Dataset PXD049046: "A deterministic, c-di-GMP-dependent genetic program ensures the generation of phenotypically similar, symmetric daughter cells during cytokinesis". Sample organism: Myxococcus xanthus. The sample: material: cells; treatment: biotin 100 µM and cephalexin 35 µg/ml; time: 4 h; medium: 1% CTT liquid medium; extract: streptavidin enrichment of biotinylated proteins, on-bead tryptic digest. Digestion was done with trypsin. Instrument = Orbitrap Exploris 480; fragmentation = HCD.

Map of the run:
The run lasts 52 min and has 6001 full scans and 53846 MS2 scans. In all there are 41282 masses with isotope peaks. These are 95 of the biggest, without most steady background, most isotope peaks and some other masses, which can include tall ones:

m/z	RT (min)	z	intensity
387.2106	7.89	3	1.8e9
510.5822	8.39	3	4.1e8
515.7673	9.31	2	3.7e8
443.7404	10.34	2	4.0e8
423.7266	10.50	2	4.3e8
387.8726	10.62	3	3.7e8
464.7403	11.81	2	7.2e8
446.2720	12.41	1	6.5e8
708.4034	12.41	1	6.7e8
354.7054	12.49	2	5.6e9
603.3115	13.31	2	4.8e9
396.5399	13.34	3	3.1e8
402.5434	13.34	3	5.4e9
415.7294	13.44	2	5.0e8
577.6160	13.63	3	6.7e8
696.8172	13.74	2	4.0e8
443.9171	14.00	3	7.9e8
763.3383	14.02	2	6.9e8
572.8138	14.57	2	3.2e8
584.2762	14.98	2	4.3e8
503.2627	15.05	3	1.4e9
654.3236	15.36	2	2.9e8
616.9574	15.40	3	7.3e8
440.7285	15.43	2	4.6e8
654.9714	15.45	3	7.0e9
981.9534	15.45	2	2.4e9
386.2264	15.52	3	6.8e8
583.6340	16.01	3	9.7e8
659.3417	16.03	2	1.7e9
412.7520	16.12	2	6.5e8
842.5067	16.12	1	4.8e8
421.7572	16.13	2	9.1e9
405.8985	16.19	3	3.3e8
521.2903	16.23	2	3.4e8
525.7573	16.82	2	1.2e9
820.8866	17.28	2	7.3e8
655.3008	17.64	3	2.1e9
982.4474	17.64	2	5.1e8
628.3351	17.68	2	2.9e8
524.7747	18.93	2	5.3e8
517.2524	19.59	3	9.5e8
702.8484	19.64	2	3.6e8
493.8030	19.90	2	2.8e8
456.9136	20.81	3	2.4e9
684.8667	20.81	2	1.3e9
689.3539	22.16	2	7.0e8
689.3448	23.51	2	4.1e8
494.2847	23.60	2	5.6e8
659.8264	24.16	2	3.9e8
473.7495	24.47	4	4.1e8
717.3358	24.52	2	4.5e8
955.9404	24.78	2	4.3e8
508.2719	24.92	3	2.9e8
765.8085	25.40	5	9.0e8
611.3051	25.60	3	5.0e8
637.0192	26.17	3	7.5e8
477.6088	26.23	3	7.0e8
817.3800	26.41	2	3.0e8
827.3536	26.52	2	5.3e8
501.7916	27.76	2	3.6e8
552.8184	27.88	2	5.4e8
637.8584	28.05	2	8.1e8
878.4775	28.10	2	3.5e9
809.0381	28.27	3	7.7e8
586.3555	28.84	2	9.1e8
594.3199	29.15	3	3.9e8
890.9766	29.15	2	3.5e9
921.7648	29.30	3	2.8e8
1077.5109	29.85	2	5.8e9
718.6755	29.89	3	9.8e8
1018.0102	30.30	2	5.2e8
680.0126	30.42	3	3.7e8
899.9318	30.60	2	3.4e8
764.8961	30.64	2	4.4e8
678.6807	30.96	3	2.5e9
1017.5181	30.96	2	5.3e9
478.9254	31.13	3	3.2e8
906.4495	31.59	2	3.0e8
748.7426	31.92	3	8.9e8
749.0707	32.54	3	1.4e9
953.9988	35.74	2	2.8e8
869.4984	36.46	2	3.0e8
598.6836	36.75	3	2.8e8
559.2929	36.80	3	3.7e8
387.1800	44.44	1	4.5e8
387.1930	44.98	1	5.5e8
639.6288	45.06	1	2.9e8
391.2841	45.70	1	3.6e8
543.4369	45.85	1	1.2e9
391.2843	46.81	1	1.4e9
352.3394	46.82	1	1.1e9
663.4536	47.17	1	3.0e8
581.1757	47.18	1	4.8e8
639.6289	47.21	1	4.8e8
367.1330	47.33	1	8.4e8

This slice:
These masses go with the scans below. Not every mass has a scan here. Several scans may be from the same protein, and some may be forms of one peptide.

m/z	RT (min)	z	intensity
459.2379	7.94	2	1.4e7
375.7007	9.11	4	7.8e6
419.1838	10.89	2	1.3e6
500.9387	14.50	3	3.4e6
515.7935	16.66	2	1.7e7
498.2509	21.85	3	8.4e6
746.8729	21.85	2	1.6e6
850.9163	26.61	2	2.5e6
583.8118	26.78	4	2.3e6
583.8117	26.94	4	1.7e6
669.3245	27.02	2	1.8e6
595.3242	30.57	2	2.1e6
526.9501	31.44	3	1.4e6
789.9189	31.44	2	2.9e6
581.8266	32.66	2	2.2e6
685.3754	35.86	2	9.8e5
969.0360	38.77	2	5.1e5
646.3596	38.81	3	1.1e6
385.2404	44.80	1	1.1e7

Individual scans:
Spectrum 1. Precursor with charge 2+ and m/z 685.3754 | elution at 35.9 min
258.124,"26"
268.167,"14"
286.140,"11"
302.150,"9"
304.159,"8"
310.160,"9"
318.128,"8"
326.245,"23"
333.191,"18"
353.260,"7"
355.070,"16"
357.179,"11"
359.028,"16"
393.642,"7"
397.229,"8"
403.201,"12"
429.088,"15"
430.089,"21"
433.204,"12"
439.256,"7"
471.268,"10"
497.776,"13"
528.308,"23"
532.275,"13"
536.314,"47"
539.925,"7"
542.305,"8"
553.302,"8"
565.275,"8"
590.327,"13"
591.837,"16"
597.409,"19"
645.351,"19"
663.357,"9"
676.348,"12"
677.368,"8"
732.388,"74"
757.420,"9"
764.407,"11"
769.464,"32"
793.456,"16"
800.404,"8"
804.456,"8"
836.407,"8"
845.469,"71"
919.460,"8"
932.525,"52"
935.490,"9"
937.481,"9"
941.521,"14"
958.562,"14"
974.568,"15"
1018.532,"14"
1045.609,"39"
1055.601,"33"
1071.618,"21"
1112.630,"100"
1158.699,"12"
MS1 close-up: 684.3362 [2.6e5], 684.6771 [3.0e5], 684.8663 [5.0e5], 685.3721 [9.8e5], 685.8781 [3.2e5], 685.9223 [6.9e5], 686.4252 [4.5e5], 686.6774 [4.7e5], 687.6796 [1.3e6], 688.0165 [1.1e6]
Peak identities: y2 +ER = 304.16 | y3 +E = 433.20 | y4 +V = 532.28 | y5 +L = 645.35 | y6 +S = 732.39 | y7 +L = 845.47 | y8 +I = 958.56 | y9 +P = 1055.60 | y9^2+ = 528.31 | y10 +G = 1112.63 | b2 +AW = 258.12 | y8-NH3 = 941.52 | y8-NH3^2+ = 471.27 | internal GPI = 268.17
Peptide matches:
#1 AWGPILSLVEER	99%
Protein: ATP synthase subunit b (atpF, Q1DF98)
Probably co-isolated: ADVAAHITGTVWK (2+), giving b3 = 286.14 | y2 = 333.19 | b4 = 357.18 | b6 = 565.28 | y5 = 590.33 | y7 = 804.46

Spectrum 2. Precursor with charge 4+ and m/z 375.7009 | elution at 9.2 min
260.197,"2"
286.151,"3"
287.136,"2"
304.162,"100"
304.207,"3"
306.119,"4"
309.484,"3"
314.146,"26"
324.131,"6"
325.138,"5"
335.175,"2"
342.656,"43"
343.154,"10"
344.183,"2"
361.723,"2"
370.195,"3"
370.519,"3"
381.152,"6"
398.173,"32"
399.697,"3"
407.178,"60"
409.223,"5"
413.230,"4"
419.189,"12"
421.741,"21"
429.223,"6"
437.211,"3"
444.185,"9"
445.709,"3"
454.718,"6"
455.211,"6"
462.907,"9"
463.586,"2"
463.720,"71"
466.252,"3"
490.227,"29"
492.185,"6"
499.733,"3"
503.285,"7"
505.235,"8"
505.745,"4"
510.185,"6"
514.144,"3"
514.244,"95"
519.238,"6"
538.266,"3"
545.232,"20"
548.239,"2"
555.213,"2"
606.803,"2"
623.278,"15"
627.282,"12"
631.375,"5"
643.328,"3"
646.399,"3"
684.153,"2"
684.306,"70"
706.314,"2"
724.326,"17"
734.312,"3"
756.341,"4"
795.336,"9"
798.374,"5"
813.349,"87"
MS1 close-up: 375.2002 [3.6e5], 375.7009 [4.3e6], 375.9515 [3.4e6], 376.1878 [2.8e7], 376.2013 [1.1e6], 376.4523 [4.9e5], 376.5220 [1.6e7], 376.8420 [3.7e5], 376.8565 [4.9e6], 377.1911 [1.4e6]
Peak identities: y2 +LK = 260.20 | y5 +GEG = 503.29 | y6 +K = 631.38 | y8^2+ +PN = 421.74 | y12^2+ = 643.33 | y12^3+ = 429.22 | y13^3+ +T = 462.91 | y8-NH3^2+ = 413.23
Peptide matches:
#1 LTGDRDPNKGEGLK	35%
Protein: NAD dependent epimerase/dehydratase family (MXAN_0533, Q1DEX1), if the peptide is right

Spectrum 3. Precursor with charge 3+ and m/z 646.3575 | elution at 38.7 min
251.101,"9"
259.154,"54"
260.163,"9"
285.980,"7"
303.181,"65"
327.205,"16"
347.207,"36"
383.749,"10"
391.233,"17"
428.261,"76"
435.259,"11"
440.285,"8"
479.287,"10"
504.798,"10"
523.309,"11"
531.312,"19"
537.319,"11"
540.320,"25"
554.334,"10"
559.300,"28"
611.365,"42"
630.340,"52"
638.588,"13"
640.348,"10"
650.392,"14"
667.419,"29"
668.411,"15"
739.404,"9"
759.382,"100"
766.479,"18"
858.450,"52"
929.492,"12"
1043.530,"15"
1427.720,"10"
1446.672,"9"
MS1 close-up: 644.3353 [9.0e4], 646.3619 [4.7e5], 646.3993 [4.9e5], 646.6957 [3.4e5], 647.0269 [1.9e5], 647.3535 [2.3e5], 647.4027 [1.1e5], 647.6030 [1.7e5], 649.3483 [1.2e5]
Peak identities: y4 = 428.26 | y5 +M = 559.30 | y6 +A = 630.34 | y7 +E = 759.38 | y8 +V = 858.45 | y9 +A = 929.49 | y10 +N = 1043.53 | b4 = 440.29 | b5 +N = 554.33 | b6 +L = 667.42 | b7 +V = 766.48 | b6-NH3 = 650.39 | precursor-H2O^3+ = 640.35 | internal LVN = 327.21
Peptide matches:
#1 QVLVNLVQNAVEAMPVGR	99%
Protein: histidine kinase (HNV28_33435, A0A7Y4MUY6)

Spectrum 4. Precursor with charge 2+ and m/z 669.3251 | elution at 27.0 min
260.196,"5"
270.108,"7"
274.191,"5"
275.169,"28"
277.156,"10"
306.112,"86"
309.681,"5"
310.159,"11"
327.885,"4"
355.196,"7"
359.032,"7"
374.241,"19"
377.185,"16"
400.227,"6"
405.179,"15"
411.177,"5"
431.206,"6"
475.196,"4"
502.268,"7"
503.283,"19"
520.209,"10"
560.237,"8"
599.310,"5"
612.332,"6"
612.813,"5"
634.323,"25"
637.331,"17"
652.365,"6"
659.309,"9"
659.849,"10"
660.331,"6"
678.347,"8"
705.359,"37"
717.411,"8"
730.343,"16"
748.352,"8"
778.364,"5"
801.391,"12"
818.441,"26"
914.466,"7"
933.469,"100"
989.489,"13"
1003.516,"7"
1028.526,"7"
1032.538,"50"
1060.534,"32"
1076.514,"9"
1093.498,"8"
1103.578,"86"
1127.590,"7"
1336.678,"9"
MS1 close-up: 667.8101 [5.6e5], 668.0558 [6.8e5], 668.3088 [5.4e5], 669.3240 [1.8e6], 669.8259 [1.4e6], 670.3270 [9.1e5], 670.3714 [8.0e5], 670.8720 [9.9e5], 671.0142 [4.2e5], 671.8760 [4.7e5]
Peak identities: y3 +AGK = 275.17 | y4 +V = 374.24 | y5 +E = 503.28 | y6 +M = 634.32 | y7 +A = 705.36 | y8 +L = 818.44 | y9 +D = 933.47 | y10 +V = 1032.54 | y11 +A = 1103.58 | b3 +SM[Oxidation]A = 306.11 | b4 +V = 405.18 | b5 +D = 520.21 | a4 = 377.19
Peptide matches:
#1 SM[Oxidation]AVDLAMEVAGK	99%
Protein: ATP synthase subunit b (atpF, Q1DF98)

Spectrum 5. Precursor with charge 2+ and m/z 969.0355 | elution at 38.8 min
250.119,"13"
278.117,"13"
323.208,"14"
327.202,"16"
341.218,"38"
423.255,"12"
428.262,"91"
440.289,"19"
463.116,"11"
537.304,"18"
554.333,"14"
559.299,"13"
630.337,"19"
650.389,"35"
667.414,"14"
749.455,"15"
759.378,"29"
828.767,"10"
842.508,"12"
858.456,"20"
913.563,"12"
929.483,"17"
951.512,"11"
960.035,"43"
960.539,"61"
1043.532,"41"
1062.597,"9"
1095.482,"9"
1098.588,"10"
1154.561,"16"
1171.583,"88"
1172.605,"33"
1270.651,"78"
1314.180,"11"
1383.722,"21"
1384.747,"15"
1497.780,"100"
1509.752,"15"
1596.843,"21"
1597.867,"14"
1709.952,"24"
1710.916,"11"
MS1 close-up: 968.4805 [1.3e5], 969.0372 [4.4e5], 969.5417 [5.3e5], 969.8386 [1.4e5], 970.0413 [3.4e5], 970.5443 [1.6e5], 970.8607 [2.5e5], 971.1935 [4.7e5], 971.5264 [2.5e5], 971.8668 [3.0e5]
The same neutral mass as scan 3, at another charge and at about the same time. Shared peaks include scan 3's b6, y4, y5, y6, y7, y8, y9 and y10.
Peak identities: y4 = 428.26 | y5 +M = 559.30 | y6 +A = 630.34 | y7 +E = 759.38 | y8 +V = 858.46 | y9 +A = 929.48 | y10 +N = 1043.53 | y11 +Q = 1171.58 | y12 +V = 1270.65 | y13 +L = 1383.72 | y14 +N = 1497.78 | y15 +V = 1596.84 | y16 +L = 1709.95 | b3 +QVL = 341.22 | b4 +V = 440.29 | b5 +N = 554.33 | b6 +L = 667.41 | y11-NH3 = 1154.56 | b3-H2O = 323.21 | b4-NH3 = 423.26 | b5-NH3 = 537.30 | b6-NH3 = 650.39 | b7-NH3 = 749.46 | b10-NH3 = 1062.60 | precursor-H2O^2+ = 960.04 | internal LVN = 327.20 | precursor-H2O^2+ M+1 = 960.54
Peptide matches:
#1 QVLVNLVQNAVEAMPVGR	99%
Protein: histidine kinase (HNV28_33435, A0A7Y4MUY6)

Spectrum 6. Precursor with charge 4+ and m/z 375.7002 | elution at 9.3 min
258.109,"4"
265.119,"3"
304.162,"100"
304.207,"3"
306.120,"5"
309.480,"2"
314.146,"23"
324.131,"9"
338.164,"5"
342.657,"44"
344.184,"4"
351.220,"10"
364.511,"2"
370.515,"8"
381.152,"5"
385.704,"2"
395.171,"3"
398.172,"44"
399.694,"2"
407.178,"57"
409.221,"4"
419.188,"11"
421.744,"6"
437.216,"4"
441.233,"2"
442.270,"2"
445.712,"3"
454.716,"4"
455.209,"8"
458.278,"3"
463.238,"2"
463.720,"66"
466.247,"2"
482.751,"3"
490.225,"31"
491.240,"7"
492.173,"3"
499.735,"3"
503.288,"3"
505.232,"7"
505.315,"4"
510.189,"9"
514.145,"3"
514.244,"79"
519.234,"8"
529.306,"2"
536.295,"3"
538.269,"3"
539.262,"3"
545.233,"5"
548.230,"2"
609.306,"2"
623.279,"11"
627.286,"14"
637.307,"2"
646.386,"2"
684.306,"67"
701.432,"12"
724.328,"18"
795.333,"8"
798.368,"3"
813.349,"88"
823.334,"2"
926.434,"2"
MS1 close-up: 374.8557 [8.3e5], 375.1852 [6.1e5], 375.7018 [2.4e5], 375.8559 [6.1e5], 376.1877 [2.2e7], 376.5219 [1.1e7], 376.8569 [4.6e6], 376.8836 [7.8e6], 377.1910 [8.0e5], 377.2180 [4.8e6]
Peak identities: none made
Peptide matches: unknown

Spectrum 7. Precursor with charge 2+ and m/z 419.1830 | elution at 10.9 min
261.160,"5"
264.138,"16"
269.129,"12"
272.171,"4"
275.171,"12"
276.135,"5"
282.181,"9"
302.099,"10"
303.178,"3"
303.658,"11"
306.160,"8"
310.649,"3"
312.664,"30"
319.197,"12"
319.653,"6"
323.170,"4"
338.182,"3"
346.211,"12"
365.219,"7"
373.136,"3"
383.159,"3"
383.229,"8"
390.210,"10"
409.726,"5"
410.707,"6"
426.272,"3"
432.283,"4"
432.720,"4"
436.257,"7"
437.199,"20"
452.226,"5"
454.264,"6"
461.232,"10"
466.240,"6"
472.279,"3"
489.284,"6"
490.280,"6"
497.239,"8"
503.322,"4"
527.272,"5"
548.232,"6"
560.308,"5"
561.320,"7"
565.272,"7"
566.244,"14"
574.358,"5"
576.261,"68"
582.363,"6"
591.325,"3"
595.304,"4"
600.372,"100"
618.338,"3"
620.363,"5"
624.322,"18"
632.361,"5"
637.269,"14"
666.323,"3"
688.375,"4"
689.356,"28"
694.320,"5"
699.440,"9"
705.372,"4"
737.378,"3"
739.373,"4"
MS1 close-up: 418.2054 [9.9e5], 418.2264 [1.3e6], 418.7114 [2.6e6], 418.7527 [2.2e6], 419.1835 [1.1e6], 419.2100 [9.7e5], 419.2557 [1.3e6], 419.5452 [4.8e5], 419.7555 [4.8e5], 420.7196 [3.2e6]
Peak identities: y2 +MR = 306.16 | y3 +M = 437.20 | y4 +E = 566.24 | y5 +A = 637.27 | y4-H2O = 548.23 | b4-H2O = 383.16
Peptide matches:
#1 EAAEMMR	90%
Protein: ATP synthase subunit b (atpF, Q1DF98)
Probably co-isolated: HVPALTAK (2+), giving y3 = 319.20 | y4 = 432.28 | y5 = 503.32 | y6 = 600.37 | y7 = 699.44

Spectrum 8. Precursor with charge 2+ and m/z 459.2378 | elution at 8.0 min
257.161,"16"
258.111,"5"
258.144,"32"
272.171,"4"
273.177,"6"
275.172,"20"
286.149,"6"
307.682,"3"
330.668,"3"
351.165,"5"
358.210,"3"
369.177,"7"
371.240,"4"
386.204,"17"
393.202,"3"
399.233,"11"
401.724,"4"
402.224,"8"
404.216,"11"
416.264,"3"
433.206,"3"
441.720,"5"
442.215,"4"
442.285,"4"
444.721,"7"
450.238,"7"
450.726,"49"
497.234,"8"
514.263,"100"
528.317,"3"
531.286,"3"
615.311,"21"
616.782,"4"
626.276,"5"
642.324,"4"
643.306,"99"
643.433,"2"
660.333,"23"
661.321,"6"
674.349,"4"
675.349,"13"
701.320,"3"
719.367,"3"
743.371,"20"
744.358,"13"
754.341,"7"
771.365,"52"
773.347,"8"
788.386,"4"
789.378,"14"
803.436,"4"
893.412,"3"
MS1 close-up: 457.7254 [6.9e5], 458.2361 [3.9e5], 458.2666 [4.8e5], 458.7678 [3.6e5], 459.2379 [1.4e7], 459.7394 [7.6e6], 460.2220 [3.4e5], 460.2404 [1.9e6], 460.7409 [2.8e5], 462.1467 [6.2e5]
Peak identities: y2 +QK = 275.17 | y3 +E = 404.22 | b2 +RE = 286.15 | b3 +I = 399.23 | b4 +D = 514.26 | b5 +E = 643.31 | b6 +Q = 771.37 | y2-H2O = 257.16 | y2-NH3 = 258.14 | y3-H2O = 386.20 | b4-NH3 = 497.23 | b5-NH3 = 626.28 | b6-NH3 = 754.34 | a3 = 371.24 | a5 = 615.31 | a6 = 743.37 | precursor-H2O^2+ = 450.24 | precursor-NH3^2+ = 450.73 | internal EQ = 258.11
Peptide matches:
#1 REIDEQK	98%
Protein: ATP synthase subunit b (atpF, Q1DF98)

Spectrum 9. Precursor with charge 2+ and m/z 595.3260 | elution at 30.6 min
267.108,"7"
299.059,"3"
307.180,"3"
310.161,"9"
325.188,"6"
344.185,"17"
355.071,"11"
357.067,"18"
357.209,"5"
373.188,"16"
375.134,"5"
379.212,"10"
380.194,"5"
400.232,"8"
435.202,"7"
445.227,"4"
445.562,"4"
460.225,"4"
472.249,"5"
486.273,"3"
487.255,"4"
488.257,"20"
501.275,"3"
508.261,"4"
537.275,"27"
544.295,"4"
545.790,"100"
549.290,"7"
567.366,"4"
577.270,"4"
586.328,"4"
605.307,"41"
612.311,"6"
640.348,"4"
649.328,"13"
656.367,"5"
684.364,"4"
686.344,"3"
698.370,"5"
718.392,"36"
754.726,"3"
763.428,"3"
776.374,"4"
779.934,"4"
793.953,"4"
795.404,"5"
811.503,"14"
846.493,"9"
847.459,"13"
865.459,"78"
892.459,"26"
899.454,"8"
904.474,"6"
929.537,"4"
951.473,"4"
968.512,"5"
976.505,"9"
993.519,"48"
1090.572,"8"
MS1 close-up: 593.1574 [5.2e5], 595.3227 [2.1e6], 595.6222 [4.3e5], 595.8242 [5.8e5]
Peak identities: y3 +MER = 435.20 | y5 +GL = 605.31 | y6 +L = 718.39 | y7 +F = 865.46 | y8 +Q = 993.52 | y9 +P = 1090.57 | y9^2+ = 545.79 | b3 +VPQ = 325.19 | y8-H2O^2+ = 488.26 | y9-NH3^2+ = 537.28 | b3-H2O = 307.18 | internal PQF = 373.19 | internal PQFL = 486.27
Peptide matches:
#1 VPQFLGLMER	99%
Protein: histidine kinase (HNV28_33435, A0A7Y4MUY6)

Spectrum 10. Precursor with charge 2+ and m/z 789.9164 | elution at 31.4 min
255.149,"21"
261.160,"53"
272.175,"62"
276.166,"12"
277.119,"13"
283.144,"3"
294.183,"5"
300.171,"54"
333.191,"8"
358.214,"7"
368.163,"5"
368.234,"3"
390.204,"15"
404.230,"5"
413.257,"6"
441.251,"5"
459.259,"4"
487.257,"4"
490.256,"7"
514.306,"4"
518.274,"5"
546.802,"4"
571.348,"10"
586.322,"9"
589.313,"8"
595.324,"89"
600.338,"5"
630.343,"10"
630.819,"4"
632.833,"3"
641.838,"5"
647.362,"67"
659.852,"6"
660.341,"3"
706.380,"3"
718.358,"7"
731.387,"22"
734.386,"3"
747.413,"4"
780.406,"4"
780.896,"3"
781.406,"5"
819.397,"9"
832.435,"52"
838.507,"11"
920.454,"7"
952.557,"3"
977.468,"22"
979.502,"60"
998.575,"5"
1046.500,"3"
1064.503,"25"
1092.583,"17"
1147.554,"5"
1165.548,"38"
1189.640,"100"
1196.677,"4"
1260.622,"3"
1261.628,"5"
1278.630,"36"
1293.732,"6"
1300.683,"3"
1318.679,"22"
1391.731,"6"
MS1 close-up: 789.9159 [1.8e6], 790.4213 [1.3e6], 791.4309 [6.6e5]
Peak identities: y2 +TR = 276.17 | y3 +K[Biotin] = 630.34 | y4 +T = 731.39 | y5 +T = 832.44 | y6 +F = 979.50 | y6^2+ = 490.26 | y7 +L = 1092.58 | y7^2+ = 546.80 | y8 +P = 1189.64 | y8^2+ = 595.32 | y9 +E = 1318.68 | y9^2+ = 659.85 | b2 +IF = 261.16 | b3 +E = 390.20 | b4 +P = 487.26 | b5 +L = 600.34 | b6 +F = 747.41 | y8-H2O^2+ = 586.32 | y9-H2O = 1300.68 | a4 = 459.26 | precursor-NH3^2+ = 781.41 | internal FE = 277.12 | internal PLF = 358.21
Peptide matches:
#1 IFEPLFTTK[Biotin]TR	90%
Protein: histidine kinase (HNV28_33435, A0A7Y4MUY6)

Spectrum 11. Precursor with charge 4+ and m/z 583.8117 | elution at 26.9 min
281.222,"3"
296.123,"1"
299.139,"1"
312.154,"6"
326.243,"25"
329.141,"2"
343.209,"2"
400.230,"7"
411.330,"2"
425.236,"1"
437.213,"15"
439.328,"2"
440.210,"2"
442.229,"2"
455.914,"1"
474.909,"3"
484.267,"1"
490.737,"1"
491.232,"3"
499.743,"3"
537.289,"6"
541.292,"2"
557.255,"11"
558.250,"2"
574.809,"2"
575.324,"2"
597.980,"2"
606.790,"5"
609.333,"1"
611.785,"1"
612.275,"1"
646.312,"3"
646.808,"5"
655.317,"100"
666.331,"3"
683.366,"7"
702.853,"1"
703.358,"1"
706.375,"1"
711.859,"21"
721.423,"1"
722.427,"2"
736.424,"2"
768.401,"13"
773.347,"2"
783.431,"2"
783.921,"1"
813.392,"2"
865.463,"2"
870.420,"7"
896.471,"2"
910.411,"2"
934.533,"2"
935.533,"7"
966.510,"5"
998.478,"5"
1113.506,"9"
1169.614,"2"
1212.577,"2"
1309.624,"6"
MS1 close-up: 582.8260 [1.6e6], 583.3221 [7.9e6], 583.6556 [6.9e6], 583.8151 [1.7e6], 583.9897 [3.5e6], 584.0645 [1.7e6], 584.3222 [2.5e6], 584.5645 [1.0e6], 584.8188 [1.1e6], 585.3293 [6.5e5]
Peak identities: y9 = 1169.61 | y11^2+ +PV = 683.37 | y11^3+ = 455.91 | y13^2+ +SL = 783.43 | y15^2+ +PE = 896.47 | y15^3+ = 597.98 | b4 = 442.23 | b5 +V = 541.29
Peptide matches:
#1 IVNDVPESLPVPHLDKEQFR	90%
Protein: histidine kinase (HNV28_33435, A0A7Y4MUY6)
Probably co-isolated: LVILPVDQGFEHGPAR (3+), giving b3 = 326.24 | y3 = 343.21 | y4 = 400.23 | b4 = 439.33 | y5 = 537.29 | y6 = 666.33 | y8 = 870.42 | y9 = 998.48 | y10 = 1113.51 | y11 = 1212.58 | y12 = 1309.62

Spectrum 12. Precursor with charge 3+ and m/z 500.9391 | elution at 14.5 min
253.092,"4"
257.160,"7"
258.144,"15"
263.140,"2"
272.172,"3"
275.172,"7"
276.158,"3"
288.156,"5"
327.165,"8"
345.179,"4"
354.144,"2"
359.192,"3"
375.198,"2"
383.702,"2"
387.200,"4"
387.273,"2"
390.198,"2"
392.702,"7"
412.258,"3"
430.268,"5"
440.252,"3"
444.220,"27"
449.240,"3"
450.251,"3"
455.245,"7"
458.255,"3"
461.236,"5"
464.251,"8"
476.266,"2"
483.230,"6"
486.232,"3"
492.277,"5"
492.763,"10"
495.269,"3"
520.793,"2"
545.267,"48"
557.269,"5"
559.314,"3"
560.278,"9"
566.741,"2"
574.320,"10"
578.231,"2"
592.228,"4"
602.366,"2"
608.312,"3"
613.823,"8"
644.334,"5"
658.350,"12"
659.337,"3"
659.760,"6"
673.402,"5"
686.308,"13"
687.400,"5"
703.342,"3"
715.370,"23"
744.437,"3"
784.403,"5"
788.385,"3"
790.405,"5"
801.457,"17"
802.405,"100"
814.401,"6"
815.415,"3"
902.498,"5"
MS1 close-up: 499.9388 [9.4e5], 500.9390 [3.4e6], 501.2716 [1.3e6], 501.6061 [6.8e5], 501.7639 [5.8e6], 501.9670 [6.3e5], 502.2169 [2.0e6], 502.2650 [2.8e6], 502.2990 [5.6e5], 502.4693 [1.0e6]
Peak identities: y2 +QK = 275.17 | y3 +D = 390.20 | y4 +A = 461.24 | y5 +L = 574.32 | y6 +L = 687.40 | b4 = 486.23 | b5 +A = 557.27 | b6 +E = 686.31 | b7 +K = 814.40 | b8^2+ +L = 464.25 | b9^2+ +L = 520.79 | b11^2+ +AD = 613.82 | y2-H2O = 257.16 | y2-NH3 = 258.14 | b8-H2O^2+ = 455.25 | precursor-NH3^3+ = 495.27
Peptide matches:
#1 ERAEAEKLLADQK	99%
Protein: ATP synthase subunit b (atpF, Q1DF98)
Probably co-isolated: SLSGLTGPDR (2+), giving b3 = 288.16 | b4 = 345.18 | y3 = 387.20 | y4 = 444.22 | y5 = 545.27 | b6 = 559.31 | y6 = 658.35 | y7 = 715.37 | y8 = 802.41

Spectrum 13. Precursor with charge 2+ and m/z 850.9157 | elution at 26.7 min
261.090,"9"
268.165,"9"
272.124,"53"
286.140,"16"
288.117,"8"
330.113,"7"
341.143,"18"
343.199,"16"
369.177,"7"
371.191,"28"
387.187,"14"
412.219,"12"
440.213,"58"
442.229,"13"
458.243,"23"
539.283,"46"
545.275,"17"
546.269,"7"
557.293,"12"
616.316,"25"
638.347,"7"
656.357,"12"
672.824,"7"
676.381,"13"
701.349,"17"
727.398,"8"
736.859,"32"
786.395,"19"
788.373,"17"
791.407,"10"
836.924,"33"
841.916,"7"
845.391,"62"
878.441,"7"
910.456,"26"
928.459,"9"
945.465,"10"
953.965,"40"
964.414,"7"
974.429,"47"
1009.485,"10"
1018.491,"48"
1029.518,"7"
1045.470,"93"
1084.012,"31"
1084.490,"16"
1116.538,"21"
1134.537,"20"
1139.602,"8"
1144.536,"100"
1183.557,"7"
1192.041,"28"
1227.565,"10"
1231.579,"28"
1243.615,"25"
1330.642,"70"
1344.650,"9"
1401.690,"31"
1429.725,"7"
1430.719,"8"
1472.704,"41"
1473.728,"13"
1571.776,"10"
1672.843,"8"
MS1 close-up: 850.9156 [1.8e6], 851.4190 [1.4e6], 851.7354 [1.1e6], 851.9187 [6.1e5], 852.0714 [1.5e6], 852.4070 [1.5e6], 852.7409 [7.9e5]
Peak identities: y3 +PWR = 458.24 | y4 +S = 545.28 | y5 +A = 616.32 | y7 +GD = 788.37 | y8 +G = 845.39 | y9 +E = 974.43 | y10 +A = 1045.47 | y11 +V = 1144.54 | y12 +V = 1243.62 | y13 +S = 1330.64 | y14 +V = 1429.73 | b3 +N[Deamidated]GV = 272.12 | b4 +V = 371.19 | b6 +SV = 557.29 | b7 +V = 656.36 | b8 +A = 727.40 | b5-H2O = 440.21 | b6-H2O = 539.28 | b7-H2O = 638.35 | a4 = 343.20 | precursor-H2O^2+ = 841.92 | y14 M+1 = 1430.72
Peptide matches:
#1 N[Deamidated]GVVSVVAEGGDASPWR	98%
Protein: histidine kinase (HNV28_33435, A0A7Y4MUY6)

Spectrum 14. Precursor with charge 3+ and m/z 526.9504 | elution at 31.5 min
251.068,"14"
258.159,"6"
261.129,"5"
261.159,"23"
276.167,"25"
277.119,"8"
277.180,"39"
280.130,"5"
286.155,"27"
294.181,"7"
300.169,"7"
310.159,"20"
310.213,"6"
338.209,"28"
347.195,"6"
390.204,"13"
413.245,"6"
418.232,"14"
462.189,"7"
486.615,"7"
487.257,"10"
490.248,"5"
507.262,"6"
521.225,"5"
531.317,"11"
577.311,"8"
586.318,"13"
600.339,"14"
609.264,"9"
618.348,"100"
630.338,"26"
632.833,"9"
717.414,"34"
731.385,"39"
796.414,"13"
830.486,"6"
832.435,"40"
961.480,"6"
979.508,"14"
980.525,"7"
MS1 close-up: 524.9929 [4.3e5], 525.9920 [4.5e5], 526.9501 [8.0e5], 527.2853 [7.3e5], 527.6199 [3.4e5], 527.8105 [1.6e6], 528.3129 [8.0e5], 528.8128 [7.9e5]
The same neutral mass as scan 10, at another charge and at about the same time. Recurring here: scan 10's b4, b5, y2, y3, y4, y5, y6 and y6^2+.
Peak identities: y2 +TR = 276.17 | y3 +K[Biotin] = 630.34 | y4 +T = 731.39 | y5 +T = 832.44 | y6 +F = 979.51 | y6^2+ = 490.25 | b2 +IF = 261.16 | b3 +E = 390.20 | b4 +P = 487.26 | b5 +L = 600.34 | y2-H2O = 258.16 | y6-H2O = 961.48 | y8-H2O^2+ = 586.32
Peptide matches:
#1 IFEPLFTTK[Biotin]TR	90%
Protein: histidine kinase (HNV28_33435, A0A7Y4MUY6)

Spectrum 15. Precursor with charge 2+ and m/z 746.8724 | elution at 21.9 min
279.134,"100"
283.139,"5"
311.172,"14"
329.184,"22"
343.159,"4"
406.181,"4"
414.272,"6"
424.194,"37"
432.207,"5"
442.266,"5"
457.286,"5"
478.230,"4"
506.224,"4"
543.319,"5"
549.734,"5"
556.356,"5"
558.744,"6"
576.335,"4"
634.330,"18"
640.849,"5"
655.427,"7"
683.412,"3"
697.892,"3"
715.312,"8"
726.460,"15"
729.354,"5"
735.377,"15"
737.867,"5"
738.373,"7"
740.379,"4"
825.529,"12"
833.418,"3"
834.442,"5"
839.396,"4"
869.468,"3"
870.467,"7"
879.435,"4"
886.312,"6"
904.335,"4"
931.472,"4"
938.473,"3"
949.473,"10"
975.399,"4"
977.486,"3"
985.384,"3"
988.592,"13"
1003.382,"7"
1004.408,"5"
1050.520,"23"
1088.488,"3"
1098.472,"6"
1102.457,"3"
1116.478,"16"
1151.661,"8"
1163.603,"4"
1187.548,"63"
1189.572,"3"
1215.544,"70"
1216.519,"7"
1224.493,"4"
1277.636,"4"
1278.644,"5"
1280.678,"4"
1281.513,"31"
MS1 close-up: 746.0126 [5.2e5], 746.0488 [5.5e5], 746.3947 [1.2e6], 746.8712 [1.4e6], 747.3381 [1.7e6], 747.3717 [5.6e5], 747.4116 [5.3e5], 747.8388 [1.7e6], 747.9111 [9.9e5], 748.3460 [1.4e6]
Peak identities: y6 = 931.47 | y8 +EE = 1189.57 | precursor-H2O^2+ = 737.87 | precursor-NH3^2+ = 738.37
Peptide matches:
#1 FREELMAK[Biotin]SR	30%
Protein: ATP synthase subunit b (atpF, Q1DF98), if the peptide is right

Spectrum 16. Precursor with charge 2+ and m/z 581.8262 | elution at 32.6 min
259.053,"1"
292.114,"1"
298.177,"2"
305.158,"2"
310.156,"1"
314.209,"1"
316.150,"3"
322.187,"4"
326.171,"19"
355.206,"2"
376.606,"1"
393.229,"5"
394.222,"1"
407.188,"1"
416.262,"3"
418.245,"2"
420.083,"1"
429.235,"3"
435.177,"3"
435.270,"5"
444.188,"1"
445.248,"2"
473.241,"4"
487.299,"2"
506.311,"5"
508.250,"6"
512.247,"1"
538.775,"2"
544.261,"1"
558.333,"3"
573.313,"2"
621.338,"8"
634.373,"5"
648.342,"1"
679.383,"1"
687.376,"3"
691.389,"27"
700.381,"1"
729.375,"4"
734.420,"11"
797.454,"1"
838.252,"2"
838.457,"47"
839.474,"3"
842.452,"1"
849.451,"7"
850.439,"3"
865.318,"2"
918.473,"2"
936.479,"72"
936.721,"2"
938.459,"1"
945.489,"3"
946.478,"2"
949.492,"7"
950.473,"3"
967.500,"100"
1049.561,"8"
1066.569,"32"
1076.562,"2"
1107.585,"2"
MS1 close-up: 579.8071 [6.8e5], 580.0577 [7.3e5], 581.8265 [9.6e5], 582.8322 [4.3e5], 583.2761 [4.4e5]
Peak identities: y3 +FAR = 393.23 | y4 +D = 508.25 | y5 +L = 621.34 | y6 +L = 734.42 | y7 +D = 849.45 | y8 +S = 936.48 | y9 +I = 1049.56 | b3 +IIS = 314.21 | b4 +D = 429.24 | y8-H2O = 918.47 | precursor-NH3^2+ = 573.31 | internal ISD = 316.15
Peptide matches:
#1 IISDLLDFAR	98%
Protein: histidine kinase (HNV28_33435, A0A7Y4MUY6)
Probably co-isolated: VGMKPLFDGLEAAGIAR (3+), giving y4 = 416.26 | y5 = 487.30 | y6 = 558.33 | y7 = 687.38 | b9 = 945.49

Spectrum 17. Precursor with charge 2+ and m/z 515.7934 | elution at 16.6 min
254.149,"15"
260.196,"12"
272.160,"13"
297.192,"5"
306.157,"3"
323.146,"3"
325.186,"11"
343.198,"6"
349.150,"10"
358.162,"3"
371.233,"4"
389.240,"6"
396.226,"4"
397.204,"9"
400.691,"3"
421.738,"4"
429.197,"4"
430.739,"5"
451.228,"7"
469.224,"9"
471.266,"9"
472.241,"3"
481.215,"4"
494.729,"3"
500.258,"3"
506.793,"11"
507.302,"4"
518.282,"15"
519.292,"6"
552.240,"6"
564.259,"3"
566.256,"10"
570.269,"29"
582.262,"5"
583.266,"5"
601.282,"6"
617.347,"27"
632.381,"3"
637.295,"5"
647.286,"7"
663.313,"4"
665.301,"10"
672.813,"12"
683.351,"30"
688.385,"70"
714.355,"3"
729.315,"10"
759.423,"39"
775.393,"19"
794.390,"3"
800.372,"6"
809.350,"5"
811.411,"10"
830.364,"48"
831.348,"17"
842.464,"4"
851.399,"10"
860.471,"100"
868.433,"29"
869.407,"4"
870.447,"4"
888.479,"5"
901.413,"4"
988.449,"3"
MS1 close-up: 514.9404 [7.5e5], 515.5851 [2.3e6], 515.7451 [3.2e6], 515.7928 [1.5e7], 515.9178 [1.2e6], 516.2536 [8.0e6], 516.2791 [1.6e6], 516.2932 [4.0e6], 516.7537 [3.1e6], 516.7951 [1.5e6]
Peak identities: y2 +LK = 260.20 | y6 = 688.39 | y7 +A = 759.42 | y8 +T = 860.47 | y8^2+ = 430.74 | b3 +AVT = 272.16 | b4 +A = 343.20 | b5 +E = 472.24 | b6 +E = 601.28 | y8-H2O = 842.46 | y8-H2O^2+ = 421.74 | y9-H2O^2+ = 471.27 | b3-H2O = 254.15 | b4-H2O = 325.19 | b6-H2O = 583.27 | precursor-H2O^2+ = 506.79 | internal EEAV = 429.20
Peptide matches:
#1 AVTAEEAVLK	65%
#2 AVTEAEAVLK	10%
These differ by one swap of neighbours.
Probably co-isolated: YGQLTYMR (2+), giving y2 = 306.16 | b3 = 349.15 | y3 = 469.22 | y4 = 570.27 | y5 = 683.35 | y6 = 811.41 | y7 = 868.43

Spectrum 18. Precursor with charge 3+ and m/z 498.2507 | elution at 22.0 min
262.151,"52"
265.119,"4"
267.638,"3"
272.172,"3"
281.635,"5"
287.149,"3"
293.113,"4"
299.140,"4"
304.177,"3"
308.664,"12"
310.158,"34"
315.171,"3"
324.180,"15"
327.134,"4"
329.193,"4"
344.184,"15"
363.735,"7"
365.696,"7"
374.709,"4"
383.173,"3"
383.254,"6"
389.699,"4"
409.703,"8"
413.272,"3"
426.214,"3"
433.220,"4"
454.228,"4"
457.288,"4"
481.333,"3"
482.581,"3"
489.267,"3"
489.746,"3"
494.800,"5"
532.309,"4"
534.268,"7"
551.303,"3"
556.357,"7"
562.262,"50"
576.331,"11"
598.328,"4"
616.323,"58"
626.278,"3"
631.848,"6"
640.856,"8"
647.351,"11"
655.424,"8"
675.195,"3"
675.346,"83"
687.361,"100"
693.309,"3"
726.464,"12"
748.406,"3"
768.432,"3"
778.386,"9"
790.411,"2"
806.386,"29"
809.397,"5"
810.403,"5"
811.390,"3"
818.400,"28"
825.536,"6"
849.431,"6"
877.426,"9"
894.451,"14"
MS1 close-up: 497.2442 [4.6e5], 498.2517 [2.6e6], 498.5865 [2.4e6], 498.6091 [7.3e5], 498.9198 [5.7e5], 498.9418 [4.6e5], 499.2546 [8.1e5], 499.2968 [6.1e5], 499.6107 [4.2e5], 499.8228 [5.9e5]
Peak identities: y2 +SR = 262.15 | y3 +K[Biotin] = 616.32 | y3^2+ = 308.66 | y4 +A = 687.36 | y4^2+ = 344.18 | y5 +M = 818.40 | y5^2+ = 409.70 | b2 +FR = 304.18 | b3 +E = 433.22 | b4 +E = 562.26 | b4^2+ = 281.64 | b5 +L = 675.35 | b6 +M = 806.39 | b7 +A = 877.43 | b2-NH3 = 287.15 | a4 = 534.27 | a5 = 647.35 | a7 = 849.43 | internal AK[Biotin] = 426.21
Peptide matches:
#1 FREELMAK[Biotin]SR	90%
Protein: ATP synthase subunit b (atpF, Q1DF98)

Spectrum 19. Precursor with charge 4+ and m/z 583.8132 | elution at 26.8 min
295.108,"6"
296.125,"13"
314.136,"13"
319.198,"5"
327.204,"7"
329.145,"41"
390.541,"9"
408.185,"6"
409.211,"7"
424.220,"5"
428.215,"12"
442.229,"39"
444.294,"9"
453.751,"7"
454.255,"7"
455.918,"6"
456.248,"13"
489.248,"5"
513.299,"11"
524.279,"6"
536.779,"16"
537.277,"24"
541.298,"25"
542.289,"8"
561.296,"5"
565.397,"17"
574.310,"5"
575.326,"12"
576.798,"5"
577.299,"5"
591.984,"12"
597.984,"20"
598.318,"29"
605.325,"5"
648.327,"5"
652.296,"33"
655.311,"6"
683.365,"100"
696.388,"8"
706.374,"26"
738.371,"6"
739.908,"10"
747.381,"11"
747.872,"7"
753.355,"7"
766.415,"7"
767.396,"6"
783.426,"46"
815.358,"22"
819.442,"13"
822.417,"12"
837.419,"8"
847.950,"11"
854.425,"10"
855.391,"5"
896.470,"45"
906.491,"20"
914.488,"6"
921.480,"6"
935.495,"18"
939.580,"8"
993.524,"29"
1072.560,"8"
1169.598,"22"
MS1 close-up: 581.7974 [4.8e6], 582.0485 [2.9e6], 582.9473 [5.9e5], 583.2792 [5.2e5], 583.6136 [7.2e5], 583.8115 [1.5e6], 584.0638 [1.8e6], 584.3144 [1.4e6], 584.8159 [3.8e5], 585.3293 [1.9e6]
Same precursor as scan 11 and at about the same time. The peaks in common include scan 11's b4, b5, y9, y11^2+, y11^3+, y13^2+, y15^2+ and y15^3+.
Peak identities: y6 = 822.42 | y7 +L = 935.50 | y8 +H = 1072.56 | y8^2+ = 536.78 | y9 +P = 1169.60 | y9^3+ = 390.54 | y11^2+ +PV = 683.37 | y11^3+ = 455.92 | y12^2+ +L = 739.91 | y13^2+ +S = 783.43 | y14^2+ +E = 847.95 | y15^2+ +P = 896.47 | y15^3+ = 597.98 | b3 +IVN = 327.20 | b4 +D = 442.23 | b5 +V = 541.30 | b7 +PE = 767.40 | b8 +S = 854.43 | y9-NH3^2+ = 576.80 | b4-H2O = 424.22 | b5-NH3 = 524.28 | a5 = 513.30 | internal PES-H2O = 296.13 | internal PES = 314.14 | internal VND = 329.15 | internal VNDV = 428.22 | y9-NH3^2+ M+1 = 577.30 | y15^3+ M+1 = 598.32
Peptide matches:
#1 IVNDVPESLPVPHLDKEQFR	99%
Protein: histidine kinase (HNV28_33435, A0A7Y4MUY6)

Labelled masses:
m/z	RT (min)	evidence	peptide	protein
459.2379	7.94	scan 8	REIDEQK	atpF
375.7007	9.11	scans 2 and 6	LTGDRDPNKGEGLK (only a guess)	NAD dependent epimerase/dehydratase family (Q1DEX1), if the peptide is right
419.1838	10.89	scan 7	EAAEMMR	atpF
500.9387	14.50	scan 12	ERAEAEKLLADQK	atpF
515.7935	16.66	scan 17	AVTAEEAVLK (uncertain)	-
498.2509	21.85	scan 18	FREELMAK[Biotin]SR	atpF
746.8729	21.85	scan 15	FREELMAK[Biotin]SR (only a guess)	atpF, if the peptide is right
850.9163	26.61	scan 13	N[Deamidated]GVVSVVAEGGDASPWR	histidine kinase (A0A7Y4MUY6)
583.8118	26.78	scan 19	IVNDVPESLPVPHLDKEQFR	histidine kinase (A0A7Y4MUY6)
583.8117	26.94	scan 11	IVNDVPESLPVPHLDKEQFR	histidine kinase (A0A7Y4MUY6)
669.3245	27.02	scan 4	SM[Oxidation]AVDLAMEVAGK	atpF
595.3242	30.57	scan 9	VPQFLGLMER	histidine kinase (A0A7Y4MUY6)
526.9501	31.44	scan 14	IFEPLFTTK[Biotin]TR	histidine kinase (A0A7Y4MUY6)
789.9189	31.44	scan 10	IFEPLFTTK[Biotin]TR	histidine kinase (A0A7Y4MUY6)
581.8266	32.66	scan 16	IISDLLDFAR	histidine kinase (A0A7Y4MUY6)
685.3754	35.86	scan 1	AWGPILSLVEER	atpF
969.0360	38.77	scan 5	QVLVNLVQNAVEAMPVGR	histidine kinase (A0A7Y4MUY6)
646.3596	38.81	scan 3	QVLVNLVQNAVEAMPVGR	histidine kinase (A0A7Y4MUY6)
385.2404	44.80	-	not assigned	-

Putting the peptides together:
- Scans 1, 4, 7, 8, 12 and 18: 6 peptides of ATP synthase subunit b (atpF, Q1DF98). These scans cover residues 38-49, 63-75, 84-90, 99-108, 120-126 and 135-147 of its 184 residues. Scan 15 may belong here too.
- Scans 3, 5, 9, 10, 11, 13, 14, 16 and 19: 6 peptides of histidine kinase (HNV28_33435, A0A7Y4MUY6). These scans cover residues 286-295, 303-312, 342-396 and 414-424 of its 469 residues.